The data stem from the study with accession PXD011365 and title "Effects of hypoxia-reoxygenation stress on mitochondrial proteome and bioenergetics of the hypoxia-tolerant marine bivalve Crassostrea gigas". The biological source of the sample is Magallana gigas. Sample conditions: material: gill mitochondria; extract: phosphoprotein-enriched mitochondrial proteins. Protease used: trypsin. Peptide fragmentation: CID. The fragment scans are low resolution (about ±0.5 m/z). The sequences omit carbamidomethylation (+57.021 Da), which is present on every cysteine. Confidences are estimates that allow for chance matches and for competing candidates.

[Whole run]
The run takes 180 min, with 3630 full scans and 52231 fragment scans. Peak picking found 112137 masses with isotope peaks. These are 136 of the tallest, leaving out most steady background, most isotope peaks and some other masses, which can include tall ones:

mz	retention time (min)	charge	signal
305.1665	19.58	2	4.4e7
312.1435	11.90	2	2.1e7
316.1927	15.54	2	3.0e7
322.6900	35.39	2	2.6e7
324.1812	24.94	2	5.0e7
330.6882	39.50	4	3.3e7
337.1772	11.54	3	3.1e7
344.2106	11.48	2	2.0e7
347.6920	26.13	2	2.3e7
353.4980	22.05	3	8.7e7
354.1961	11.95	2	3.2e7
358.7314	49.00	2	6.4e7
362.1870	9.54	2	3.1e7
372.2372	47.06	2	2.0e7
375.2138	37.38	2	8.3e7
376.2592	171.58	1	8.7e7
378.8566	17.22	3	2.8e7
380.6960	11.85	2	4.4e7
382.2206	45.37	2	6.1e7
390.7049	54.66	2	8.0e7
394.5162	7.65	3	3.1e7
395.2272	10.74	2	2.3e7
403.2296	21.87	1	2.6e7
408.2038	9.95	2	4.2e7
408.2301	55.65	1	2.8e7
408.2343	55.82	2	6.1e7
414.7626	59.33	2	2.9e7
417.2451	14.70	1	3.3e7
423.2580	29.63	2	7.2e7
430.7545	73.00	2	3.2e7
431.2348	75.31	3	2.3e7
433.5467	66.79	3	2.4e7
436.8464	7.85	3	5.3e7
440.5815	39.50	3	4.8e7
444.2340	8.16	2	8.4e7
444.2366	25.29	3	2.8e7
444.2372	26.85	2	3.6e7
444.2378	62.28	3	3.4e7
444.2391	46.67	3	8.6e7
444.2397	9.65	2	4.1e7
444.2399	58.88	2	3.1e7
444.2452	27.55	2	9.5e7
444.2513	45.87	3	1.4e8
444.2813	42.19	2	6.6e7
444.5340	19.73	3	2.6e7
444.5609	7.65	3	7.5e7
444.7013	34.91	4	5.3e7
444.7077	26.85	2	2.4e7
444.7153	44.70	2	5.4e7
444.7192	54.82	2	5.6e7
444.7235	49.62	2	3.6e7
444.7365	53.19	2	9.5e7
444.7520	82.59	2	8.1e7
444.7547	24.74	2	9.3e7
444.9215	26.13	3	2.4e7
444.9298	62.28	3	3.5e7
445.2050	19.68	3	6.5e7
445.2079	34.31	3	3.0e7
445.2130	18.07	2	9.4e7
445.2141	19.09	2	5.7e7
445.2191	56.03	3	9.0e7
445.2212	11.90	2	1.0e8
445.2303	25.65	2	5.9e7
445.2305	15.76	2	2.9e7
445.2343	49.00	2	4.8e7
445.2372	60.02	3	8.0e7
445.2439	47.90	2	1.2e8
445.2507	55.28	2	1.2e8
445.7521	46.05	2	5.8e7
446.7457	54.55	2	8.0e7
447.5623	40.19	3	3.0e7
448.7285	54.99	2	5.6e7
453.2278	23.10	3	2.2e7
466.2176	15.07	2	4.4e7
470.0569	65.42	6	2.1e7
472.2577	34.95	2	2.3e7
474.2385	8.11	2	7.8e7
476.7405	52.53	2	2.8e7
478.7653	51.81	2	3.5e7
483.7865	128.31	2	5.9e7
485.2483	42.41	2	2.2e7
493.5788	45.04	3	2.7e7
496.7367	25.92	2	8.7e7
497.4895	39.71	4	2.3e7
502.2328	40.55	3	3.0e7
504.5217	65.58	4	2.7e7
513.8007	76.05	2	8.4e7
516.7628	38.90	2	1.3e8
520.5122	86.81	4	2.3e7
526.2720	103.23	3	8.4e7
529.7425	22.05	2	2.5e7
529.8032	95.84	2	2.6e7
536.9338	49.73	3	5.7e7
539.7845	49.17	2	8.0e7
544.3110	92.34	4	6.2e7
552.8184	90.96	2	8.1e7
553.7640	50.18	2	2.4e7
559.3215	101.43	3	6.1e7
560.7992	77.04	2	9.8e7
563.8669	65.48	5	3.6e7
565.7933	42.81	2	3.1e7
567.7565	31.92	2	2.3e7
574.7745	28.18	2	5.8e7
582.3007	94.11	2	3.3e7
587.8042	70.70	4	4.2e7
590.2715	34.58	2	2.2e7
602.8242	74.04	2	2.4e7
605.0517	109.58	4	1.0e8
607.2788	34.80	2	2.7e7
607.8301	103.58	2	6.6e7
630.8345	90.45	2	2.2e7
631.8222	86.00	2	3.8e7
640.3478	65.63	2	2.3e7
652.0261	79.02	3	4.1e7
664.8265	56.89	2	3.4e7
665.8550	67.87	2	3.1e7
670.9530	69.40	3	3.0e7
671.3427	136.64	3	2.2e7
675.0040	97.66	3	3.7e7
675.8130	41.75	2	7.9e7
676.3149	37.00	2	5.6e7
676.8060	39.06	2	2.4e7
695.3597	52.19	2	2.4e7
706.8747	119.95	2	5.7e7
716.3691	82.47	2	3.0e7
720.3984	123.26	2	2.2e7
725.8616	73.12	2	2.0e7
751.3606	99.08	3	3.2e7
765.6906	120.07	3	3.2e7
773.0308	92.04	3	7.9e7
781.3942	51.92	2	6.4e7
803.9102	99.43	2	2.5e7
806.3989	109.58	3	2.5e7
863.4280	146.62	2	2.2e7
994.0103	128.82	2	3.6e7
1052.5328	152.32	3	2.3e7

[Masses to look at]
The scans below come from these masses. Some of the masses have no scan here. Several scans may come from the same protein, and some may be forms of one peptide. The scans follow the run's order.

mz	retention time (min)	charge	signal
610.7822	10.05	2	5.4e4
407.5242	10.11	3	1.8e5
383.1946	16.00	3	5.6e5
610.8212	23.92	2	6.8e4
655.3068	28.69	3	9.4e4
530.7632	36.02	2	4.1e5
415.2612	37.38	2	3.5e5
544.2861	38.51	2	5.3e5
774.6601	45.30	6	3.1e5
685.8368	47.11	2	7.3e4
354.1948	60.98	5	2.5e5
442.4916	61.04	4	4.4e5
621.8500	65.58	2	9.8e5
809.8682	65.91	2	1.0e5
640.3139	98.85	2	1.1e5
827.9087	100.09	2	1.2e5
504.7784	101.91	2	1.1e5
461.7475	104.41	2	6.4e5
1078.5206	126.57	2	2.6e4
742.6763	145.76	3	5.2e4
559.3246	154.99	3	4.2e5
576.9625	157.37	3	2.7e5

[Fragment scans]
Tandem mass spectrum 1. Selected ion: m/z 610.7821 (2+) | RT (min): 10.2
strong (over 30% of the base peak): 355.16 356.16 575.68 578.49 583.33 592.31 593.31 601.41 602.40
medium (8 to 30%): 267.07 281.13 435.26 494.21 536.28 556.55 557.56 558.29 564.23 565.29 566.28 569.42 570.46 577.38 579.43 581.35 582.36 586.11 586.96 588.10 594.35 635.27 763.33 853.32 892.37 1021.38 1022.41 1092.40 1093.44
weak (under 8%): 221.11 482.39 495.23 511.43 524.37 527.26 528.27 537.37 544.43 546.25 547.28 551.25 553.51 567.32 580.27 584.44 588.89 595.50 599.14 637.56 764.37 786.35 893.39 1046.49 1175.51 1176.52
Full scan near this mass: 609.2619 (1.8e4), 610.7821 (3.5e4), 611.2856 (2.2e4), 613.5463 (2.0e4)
Putative peptide: KAEEQAEMER (confidence 99%)
Source protein: Nuclear migration protein nudC (A0A8W8JP01, Magallana gigas)
Peak annotations:
mz,ion
435.26,y3+
511.43,y8++
546.25,y4-H2O+
558.29,a5+
564.23,y4+
586.11,b5+
601.41,p-H2O++
635.27,y5+
763.33,y6+
764.37,y6+ isotope
786.35,b7+
892.37,y7+
893.39,y7+ isotope
1021.38,y8+
1022.41,y8+ isotope
1046.49,b9+
1092.40,y9+
1093.44,y9+ isotope

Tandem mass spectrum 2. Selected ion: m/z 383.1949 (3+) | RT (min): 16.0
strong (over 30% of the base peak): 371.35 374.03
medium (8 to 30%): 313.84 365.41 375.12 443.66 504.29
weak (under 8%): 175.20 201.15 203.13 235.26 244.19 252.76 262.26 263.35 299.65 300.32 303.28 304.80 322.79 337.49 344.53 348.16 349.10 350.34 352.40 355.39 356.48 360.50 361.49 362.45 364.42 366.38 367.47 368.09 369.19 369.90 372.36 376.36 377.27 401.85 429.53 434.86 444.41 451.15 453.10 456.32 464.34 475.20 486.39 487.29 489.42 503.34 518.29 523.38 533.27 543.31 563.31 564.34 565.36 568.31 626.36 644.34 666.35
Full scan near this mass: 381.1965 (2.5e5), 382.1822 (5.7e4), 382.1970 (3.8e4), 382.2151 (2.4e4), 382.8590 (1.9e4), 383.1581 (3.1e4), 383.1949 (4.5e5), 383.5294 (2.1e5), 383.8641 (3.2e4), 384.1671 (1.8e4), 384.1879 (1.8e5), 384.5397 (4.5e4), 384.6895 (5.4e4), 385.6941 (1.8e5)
Putative peptide: SRPDSTELSR (confidence 99%)
Source protein: Deferrochelatase/peroxidase YfeX (A0A8W8IQC9, Magallana gigas)
Peak annotations:
mz,ion
262.26,y2+
303.28,y5++
313.84,b6-H2O++
322.79,b6++
443.66,b8++ or y8-H2O++
504.29,y4+
644.34,b6+

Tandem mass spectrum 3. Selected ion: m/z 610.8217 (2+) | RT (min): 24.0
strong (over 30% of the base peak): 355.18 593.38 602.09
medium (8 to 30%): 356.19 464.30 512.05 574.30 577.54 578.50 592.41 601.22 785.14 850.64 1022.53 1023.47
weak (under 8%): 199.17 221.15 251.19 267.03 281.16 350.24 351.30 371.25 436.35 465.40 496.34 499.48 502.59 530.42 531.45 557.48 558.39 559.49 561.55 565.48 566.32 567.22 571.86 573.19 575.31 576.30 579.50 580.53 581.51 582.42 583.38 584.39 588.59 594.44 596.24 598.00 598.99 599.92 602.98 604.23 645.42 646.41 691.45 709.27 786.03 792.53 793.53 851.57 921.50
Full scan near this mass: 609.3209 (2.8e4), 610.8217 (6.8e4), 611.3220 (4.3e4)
Putative peptide: VVTETVQTSEK (confidence 99%)
Source protein: Kyphoscoliosis peptidase (A0A8W8KEJ3, Magallana gigas)
Peak annotations:
mz,ion
199.17,b2+
464.30,y4+
512.05,y9++
530.42,b5+
574.30,y5-H2O+
592.41,y5+
602.09,p-H2O++
691.45,y6+
792.53,y7+
793.53,y7+ isotope
921.50,y8+
1022.53,y9+
1023.47,y9+ isotope

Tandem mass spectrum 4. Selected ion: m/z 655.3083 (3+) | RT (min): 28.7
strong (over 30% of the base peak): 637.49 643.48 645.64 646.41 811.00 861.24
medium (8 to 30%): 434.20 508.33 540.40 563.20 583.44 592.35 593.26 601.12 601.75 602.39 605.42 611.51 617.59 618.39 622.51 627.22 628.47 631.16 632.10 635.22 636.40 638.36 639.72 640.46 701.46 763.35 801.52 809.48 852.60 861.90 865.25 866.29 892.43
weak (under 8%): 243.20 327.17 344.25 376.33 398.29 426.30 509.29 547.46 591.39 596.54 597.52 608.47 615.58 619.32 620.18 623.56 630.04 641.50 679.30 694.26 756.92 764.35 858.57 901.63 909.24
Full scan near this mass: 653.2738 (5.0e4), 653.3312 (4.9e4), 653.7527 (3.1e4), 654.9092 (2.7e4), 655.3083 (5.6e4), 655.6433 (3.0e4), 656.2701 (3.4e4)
Putative peptide: NQTPAKEDSTELSESEAK (confidence 99%)
Source protein: Tudor domain-containing protein 1 (A0A8W8KQL6, Magallana gigas)
Peak annotations:
mz,ion
243.20,b2+
327.17,b3-NH3+
344.25,b3+
434.20,y4+
563.20,y5+
592.35,b11-H2O++
601.12,b11++
617.59,y17+++
640.46,b6+
641.50,b6+ isotope
701.46,b13++
763.35,y7+
764.35,y7+ isotope
809.48,b15++
811.00,y15++
861.24,y16++
892.43,y8+

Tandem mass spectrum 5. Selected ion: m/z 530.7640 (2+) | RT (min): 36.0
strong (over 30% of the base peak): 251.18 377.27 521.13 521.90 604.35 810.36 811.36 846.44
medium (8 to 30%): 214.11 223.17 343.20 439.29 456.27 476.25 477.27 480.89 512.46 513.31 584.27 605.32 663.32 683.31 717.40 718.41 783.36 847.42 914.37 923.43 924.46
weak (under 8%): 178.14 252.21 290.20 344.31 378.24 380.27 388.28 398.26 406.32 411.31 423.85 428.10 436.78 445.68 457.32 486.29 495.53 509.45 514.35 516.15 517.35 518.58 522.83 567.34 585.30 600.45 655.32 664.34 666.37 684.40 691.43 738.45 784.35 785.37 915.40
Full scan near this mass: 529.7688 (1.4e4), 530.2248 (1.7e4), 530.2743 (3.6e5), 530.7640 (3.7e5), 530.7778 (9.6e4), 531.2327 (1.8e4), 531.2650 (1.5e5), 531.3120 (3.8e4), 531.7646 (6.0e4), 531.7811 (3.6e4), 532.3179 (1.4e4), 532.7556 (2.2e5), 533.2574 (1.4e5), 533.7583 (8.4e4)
Putative peptide: VNELQVSDR selected as M+1 (confidence 40%); or VNELQ[Deamidated]VSDR (confidence 30%); or VN[Deamidated]ELQVSDR (confidence 15%)
Source protein: Dolichyl-diphosphooligosaccharide--protein glycosyltransferase subunit 1 (A0A8W8LRU3, Magallana gigas)
Peak annotations (first sequence):
mz,ion
214.11,b2+
290.20,y2+
343.20,b3+
377.27,y3+
378.24,y3+ isotope
423.85,y7++
439.29,b4-NH3+
456.27,b4+
457.32,b4+ isotope
476.25,y4+
477.27,y4+ isotope
480.89,y8++
521.13,p-H2O++
567.34,b5-NH3+
584.27,b5+
585.30,b5+ isotope
604.35,y5+
605.32,y5+ isotope
666.37,b6-NH3+
683.31,b6+
684.40,b6+ isotope
717.40,y6+
718.41,y6+ isotope
846.44,y7+
847.42,y7+ isotope

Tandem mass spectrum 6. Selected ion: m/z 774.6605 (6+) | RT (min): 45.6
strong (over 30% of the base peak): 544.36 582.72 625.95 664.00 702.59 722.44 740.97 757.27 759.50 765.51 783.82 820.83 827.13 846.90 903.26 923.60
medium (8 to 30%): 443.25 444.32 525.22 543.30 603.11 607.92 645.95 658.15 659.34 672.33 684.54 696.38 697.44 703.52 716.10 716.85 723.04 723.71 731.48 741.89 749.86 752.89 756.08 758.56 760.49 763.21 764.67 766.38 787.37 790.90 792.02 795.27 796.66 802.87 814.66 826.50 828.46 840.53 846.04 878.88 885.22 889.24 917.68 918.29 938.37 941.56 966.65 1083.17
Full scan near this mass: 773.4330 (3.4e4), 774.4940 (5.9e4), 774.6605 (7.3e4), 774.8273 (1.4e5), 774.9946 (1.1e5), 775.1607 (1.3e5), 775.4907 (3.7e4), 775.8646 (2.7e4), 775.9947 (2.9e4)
Putative peptide: no peptide assigned

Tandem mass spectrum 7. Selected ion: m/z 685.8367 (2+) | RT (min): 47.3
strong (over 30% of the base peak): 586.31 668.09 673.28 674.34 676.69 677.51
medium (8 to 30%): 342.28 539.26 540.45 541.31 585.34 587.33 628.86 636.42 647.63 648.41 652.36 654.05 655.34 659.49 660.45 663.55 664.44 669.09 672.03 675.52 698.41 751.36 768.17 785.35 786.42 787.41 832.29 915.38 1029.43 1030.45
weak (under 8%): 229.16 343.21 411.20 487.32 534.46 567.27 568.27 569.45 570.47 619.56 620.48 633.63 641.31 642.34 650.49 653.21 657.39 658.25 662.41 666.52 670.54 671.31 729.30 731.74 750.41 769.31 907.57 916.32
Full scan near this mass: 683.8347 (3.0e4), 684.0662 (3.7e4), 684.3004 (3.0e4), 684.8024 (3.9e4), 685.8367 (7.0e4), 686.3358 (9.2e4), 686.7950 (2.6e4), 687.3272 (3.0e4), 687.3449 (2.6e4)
Putative peptide: NNLNELSPNEAR (confidence 99%)
Source protein: Intersectin-1 (CGI_10027282, K1RHD6, Magallana gigas)
Peak annotations:
mz,ion
342.28,b3+
567.27,b5-H2O+
585.34,b5+
586.31,y5+
587.33,y5+ isotope
628.86,y11++
655.34,y6-H2O+
673.28,y6+
676.69,p-H2O++
698.41,b6+
785.35,b7+
786.42,y7+
787.41,y7+ isotope
915.38,y8+
916.32,y8+ isotope
1029.43,y9+
1030.45,y9+ isotope

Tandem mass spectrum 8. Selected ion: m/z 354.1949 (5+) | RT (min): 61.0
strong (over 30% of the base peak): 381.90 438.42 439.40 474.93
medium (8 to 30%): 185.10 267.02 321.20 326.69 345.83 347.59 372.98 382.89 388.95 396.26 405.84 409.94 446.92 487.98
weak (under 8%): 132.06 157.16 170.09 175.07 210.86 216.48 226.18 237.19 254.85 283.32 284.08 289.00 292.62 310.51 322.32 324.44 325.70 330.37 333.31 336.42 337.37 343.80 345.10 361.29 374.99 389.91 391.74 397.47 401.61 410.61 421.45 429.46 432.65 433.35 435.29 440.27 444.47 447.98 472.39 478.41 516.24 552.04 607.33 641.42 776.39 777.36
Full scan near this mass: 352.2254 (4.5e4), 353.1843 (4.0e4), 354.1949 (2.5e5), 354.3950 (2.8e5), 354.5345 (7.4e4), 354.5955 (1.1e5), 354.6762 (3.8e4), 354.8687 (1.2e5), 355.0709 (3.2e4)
Putative peptide: WIHDLQVIDKEKDK (confidence 99%)
Source protein: Deferrochelatase/peroxidase YfeX (A0A8W8IQC9, Magallana gigas)
Peak annotations:
mz,ion
381.90,y6++
438.42,y7++
446.92,b7++
487.98,y8++

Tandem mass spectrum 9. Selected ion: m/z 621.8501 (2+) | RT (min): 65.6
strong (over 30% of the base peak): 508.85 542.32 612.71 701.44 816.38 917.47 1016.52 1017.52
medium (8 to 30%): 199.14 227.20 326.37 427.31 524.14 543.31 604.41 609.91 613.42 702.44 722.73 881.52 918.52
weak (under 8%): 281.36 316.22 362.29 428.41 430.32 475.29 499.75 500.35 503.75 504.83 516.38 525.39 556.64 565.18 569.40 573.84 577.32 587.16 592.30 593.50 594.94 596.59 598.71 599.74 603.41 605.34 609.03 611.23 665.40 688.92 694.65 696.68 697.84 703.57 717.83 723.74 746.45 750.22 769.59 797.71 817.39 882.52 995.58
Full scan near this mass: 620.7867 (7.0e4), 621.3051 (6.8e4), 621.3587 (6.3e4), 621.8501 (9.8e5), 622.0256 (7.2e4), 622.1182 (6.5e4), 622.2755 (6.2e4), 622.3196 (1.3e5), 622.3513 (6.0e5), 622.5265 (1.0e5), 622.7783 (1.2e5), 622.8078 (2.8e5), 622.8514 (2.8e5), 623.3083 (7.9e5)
Putative peptide: LIVTDPEINTK (confidence 99%)
Source protein: Nuclear migration protein nudC (A0A8W8JP01, Magallana gigas)
Peak annotations:
mz,ion
199.14,a2+
227.20,b2+
326.37,b3+
362.29,y3+
427.31,b4+
428.41,b4+ isotope
475.29,y4+
508.85,y9++
542.32,b5+
543.31,b5+ isotope
604.41,y5+
612.71,p-H2O++
701.44,y6+
702.44,y6+ isotope
816.38,y7+
817.39,y7+ isotope
881.52,b8+
882.52,b8+ isotope
917.47,y8+
918.52,y8+ isotope
995.58,b9+
1016.52,y9+
1017.52,y9+ isotope

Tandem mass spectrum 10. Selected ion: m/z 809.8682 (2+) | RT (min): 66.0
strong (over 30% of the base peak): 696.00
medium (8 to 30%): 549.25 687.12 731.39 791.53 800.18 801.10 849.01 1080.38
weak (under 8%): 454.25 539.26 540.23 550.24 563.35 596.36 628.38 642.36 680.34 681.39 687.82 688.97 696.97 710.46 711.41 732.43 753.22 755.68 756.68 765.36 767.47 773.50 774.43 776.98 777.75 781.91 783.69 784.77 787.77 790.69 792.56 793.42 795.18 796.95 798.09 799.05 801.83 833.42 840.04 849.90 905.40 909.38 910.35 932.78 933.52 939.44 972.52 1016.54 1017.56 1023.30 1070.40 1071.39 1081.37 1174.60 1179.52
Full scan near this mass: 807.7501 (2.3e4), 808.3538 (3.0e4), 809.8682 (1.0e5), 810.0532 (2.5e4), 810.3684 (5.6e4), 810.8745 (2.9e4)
Putative peptide: LDPNVGNGGDMPNYR (confidence 99%)
Source protein: Nuclear migration protein nudC (A0A8W8JP01, Magallana gigas)
Peak annotations:
mz,ion
539.26,b5+
540.23,b5+ isotope
549.25,y4+
550.24,y4+ isotope
680.34,y5+
681.39,y5+ isotope
696.00,y13++
710.46,b7+
767.47,b8+
795.18,y6+
801.10,p-H2O++
909.38,y8+
910.35,y8+ isotope
939.44,b10+
1070.40,b11+
1071.39,b11+ isotope
1080.38,y10+
1081.37,y10+ isotope
1179.52,y11+

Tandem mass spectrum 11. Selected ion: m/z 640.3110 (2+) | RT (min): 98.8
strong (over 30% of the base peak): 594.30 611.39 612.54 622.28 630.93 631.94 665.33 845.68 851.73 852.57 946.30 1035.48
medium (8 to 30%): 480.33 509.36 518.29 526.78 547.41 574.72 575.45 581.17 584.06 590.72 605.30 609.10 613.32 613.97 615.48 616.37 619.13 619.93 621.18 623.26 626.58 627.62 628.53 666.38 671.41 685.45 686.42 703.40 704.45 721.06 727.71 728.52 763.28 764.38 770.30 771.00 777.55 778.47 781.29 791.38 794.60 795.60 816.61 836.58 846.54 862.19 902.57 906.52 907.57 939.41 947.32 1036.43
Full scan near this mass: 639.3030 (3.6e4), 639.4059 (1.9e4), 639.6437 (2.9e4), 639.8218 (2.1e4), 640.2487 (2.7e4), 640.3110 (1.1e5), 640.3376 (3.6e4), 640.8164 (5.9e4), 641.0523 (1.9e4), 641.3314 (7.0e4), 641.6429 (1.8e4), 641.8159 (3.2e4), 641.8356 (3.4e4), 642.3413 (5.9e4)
Putative peptide: LMEQLANMAMK (confidence 99%)
Source protein: TBC1 domain family member 9 (CGI_10007807, K1PRS7, Magallana gigas)
Peak annotations:
mz,ion
480.33,y4+
518.29,y9++
594.30,y5+
665.33,y6+
666.38,y6+ isotope
686.42,b6+
778.47,y7+
906.52,y8+
1035.48,y9+
1036.43,y9+ isotope

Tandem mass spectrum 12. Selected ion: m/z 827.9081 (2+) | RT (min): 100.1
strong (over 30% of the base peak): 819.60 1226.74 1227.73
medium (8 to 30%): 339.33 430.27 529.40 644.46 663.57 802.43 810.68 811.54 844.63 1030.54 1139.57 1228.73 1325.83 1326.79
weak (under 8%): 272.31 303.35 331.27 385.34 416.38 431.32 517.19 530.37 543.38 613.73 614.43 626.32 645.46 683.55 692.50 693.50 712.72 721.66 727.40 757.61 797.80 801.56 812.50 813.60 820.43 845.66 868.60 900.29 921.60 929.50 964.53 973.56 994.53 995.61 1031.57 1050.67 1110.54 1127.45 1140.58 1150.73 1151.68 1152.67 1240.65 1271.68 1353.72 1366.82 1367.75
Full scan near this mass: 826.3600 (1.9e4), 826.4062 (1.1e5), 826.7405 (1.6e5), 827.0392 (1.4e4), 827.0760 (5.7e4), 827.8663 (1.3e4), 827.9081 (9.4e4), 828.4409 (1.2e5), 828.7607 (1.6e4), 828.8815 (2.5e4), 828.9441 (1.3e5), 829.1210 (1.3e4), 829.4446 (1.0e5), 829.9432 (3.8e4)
Putative peptide: none found

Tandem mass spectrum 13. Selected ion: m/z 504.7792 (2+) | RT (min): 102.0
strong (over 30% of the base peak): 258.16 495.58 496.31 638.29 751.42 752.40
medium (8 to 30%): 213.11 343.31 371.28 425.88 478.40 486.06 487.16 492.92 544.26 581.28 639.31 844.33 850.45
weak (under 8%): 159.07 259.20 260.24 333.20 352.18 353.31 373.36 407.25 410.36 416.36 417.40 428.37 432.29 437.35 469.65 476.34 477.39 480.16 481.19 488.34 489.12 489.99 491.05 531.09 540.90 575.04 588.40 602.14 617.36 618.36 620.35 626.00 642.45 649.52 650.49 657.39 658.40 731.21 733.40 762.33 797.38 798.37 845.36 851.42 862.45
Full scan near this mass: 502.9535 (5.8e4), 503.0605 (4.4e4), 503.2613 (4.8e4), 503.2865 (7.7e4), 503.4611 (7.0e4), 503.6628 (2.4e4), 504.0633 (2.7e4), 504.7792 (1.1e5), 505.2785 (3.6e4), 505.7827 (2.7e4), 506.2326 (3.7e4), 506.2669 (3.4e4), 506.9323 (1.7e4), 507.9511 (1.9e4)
Putative peptide: TGVLGTFWK (confidence 99%)
Source protein: Protein kish (A0A8W8K714, Magallana gigas)
Peak annotations:
mz,ion
258.16,b3+
333.20,y2+
343.31,a4+
371.28,b4+
425.88,y7++
428.37,b5+
480.16,y3+
495.58,p-H2O++
581.28,y4+
620.35,y5-H2O+
638.29,y5+
639.31,y5+ isotope
733.40,y6-H2O+
751.42,y6+
752.40,y6+ isotope
844.33,b8-H2O+
845.36,b8-H2O+ isotope
850.45,y7+
851.42,y7+ isotope
862.45,b8+

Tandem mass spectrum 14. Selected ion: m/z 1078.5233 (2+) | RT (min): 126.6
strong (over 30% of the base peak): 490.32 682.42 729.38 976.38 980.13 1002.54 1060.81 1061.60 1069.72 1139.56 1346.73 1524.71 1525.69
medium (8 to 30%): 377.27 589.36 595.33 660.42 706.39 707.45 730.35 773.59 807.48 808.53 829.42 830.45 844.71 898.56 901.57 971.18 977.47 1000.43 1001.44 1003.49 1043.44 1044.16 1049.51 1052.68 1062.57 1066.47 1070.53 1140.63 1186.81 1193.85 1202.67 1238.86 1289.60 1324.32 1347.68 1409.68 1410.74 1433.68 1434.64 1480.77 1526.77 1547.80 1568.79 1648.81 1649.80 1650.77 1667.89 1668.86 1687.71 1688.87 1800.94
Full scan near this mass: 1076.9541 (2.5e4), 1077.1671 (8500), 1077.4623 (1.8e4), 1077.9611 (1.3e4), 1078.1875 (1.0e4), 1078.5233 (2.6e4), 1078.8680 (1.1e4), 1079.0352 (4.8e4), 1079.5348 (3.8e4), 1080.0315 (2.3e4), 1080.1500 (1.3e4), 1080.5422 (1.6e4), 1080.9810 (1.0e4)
Putative peptide: QQVLYN[Deamidated]GNVYFFSPYSTK (confidence 95%)
Source protein: Dolichyl-diphosphooligosaccharide--protein glycosyltransferase subunit 1 (A0A8W8LRU3, Magallana gigas)
Peak annotations:
mz,ion
595.33,y5+
682.42,y6+
729.38,b6-H2O+
829.42,y7+
830.45,y7+ isotope
976.38,y8+
977.47,y8+ isotope
1000.43,b9-NH3+
1001.44,b9-NH3+ isotope
1069.72,p-H2O++
1139.56,y9+
1140.63,y9+ isotope
1409.68,y12+
1410.74,y12+ isotope
1524.71,y13+
1525.69,y13+ isotope
1687.71,y14+
1688.87,y14+ isotope
1800.94,y15+

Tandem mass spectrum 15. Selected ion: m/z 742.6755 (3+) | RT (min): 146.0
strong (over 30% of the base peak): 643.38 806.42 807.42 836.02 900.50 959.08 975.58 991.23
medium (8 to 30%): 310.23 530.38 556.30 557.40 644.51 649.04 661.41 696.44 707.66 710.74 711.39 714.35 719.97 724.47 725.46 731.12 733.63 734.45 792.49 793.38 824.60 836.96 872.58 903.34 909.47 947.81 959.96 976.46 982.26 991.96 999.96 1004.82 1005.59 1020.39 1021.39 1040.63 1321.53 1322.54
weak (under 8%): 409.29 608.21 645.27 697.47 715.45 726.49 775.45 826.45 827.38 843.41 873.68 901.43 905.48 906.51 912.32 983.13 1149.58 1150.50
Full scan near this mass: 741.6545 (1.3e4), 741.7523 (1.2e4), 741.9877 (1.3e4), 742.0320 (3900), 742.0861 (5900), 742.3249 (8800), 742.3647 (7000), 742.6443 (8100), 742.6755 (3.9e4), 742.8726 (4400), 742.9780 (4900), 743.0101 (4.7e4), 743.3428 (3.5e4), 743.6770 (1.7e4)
Putative peptide: NMPANSVESFEDVYSFVYK (confidence 99%)
Source protein: Deferrochelatase/peroxidase YfeX (A0A8W8IQC9, Magallana gigas)
Peak annotations:
mz,ion
310.23,y2+
409.29,y3+
530.38,b10-H2O++
556.30,y4+
557.40,y4+ isotope
643.38,y5+
644.51,y5+ isotope
649.04,y10++
661.41,b12++
710.74,b13++
714.35,b7+
715.45,b7+ isotope
792.49,b14++
806.42,y6+
807.42,y6+ isotope
826.45,b8-NH3+
836.02,b15++
843.41,b8+
900.50,b16-H2O++
905.48,y7+
909.47,b16++
912.32,b9-H2O+
959.08,b17++
991.23,y17++
1020.39,y8+
1021.39,y8+ isotope
1040.63,b18++
1149.58,y9+
1150.50,y9+ isotope
1321.53,b12+
1322.54,b12+ isotope

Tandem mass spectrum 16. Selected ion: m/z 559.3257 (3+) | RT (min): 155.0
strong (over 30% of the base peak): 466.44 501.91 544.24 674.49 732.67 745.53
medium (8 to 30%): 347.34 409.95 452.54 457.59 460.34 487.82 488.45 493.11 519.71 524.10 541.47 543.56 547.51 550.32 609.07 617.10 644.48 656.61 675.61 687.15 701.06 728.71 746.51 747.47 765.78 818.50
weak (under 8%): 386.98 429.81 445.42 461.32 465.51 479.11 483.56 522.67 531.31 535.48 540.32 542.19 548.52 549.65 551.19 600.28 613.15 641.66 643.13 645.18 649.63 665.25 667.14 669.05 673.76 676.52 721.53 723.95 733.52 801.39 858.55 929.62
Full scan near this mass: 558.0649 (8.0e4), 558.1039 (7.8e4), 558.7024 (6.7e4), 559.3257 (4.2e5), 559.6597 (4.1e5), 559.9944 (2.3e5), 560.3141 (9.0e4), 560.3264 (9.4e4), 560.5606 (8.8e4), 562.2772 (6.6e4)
Putative peptide: QYKDLVALAITLAEK (confidence 99%)
Source protein: Dolichyl-diphosphooligosaccharide--protein glycosyltransferase subunit 1 (A0A8W8LRU3, Magallana gigas)
Peak annotations:
mz,ion
347.34,y3+
409.95,b7++
429.81,y8++
460.34,y4+
461.32,y4+ isotope
465.51,y9++
466.44,b8++
501.91,b9++
535.48,b4+
609.07,b11++
656.61,b12-H2O++ or y6-H2O+
674.49,y6+
675.61,y6+ isotope
701.06,b13++
745.53,y7+
746.51,y7+ isotope
765.78,b14++ or y14-H2O++
818.50,b7+
858.55,y8+
929.62,y9+

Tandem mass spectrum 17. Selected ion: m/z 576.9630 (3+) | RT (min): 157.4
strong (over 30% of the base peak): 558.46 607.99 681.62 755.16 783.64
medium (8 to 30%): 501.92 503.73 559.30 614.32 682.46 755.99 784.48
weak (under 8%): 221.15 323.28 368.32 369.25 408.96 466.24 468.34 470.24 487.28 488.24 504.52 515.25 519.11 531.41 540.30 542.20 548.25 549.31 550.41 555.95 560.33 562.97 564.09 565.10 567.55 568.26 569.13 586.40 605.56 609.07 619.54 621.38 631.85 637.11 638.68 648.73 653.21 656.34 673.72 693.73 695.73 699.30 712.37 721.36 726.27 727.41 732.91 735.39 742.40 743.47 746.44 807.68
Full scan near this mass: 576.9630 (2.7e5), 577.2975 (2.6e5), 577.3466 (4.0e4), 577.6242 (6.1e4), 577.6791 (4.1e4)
Putative peptide: YGFFVIADYIDHLR (confidence 99%)
Source protein: Niemann-Pick C1 protein (CGI_10004512, K1QD13, Magallana gigas)
Peak annotations:
mz,ion
221.15,b2+
466.24,y7++
501.92,y8++
503.73,y12+++
515.25,b4+
540.30,y4+
558.46,y9++
607.99,y10++
614.32,b5+
681.62,y11++
727.41,b6+
755.16,y12++
783.64,y13++

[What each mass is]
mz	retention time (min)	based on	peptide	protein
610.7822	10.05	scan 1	KAEEQAEMER	Nuclear migration protein nudC (A0A8W8JP01)
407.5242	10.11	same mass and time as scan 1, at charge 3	KAEEQAEMER	Nuclear migration protein nudC (A0A8W8JP01)
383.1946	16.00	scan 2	SRPDSTELSR	Deferrochelatase/peroxidase YfeX (A0A8W8IQC9)
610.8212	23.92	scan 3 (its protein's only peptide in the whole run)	VVTETVQTSEK	Kyphoscoliosis peptidase (A0A8W8KEJ3) (rests on one peptide)
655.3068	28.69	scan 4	NQTPAKEDSTELSESEAK	Tudor domain-containing protein 1 (A0A8W8KQL6)
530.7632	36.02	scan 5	VNELQVSDR selected as M+1 (modification uncertain)	Dolichyl-diphosphooligosaccharide--protein glycosyltransferase subunit 1 (A0A8W8LRU3)
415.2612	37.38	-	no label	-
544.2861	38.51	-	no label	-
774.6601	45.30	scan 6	no label	-
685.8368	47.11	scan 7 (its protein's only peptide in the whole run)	NNLNELSPNEAR	Intersectin-1 (K1RHD6) (rests on one peptide)
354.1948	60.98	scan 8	WIHDLQVIDKEKDK	Deferrochelatase/peroxidase YfeX (A0A8W8IQC9)
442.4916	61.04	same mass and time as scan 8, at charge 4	WIHDLQVIDKEKDK	Deferrochelatase/peroxidase YfeX (A0A8W8IQC9)
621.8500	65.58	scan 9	LIVTDPEINTK	Nuclear migration protein nudC (A0A8W8JP01)
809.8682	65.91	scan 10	LDPNVGNGGDMPNYR	Nuclear migration protein nudC (A0A8W8JP01)
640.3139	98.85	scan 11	LMEQLANMAMK	TBC1 domain family member 9 (K1PRS7)
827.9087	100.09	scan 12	no label	-
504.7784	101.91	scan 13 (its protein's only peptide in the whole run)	TGVLGTFWK	Protein kish (A0A8W8K714) (rests on one peptide)
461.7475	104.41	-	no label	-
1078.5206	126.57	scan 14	QQVLYN[Deamidated]GNVYFFSPYSTK	Dolichyl-diphosphooligosaccharide--protein glycosyltransferase subunit 1 (A0A8W8LRU3)
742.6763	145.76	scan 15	NMPANSVESFEDVYSFVYK	Deferrochelatase/peroxidase YfeX (A0A8W8IQC9)
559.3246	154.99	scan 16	QYKDLVALAITLAEK	Dolichyl-diphosphooligosaccharide--protein glycosyltransferase subunit 1 (A0A8W8LRU3)
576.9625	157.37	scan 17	YGFFVIADYIDHLR	Niemann-Pick C1 protein (K1QD13)

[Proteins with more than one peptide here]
- Scans 1, 9 and 10: 3 peptides of Nuclear migration protein nudC (A0A8W8JP01, Magallana gigas). These scans cover residues 91-100, 166-180 and 264-274 of its 338 residues.
- Scans 2, 8 and 15: 3 peptides of Deferrochelatase/peroxidase YfeX (A0A8W8IQC9, Magallana gigas). These scans cover residues 189-207, 247-260 and 269-278 of its 373 residues.
- Scans 5, 14 and 16: 3 peptides of Dolichyl-diphosphooligosaccharide--protein glycosyltransferase subunit 1 (A0A8W8LRU3, Magallana gigas). These scans cover residues 146-163 and 542-565 of its 602 residues.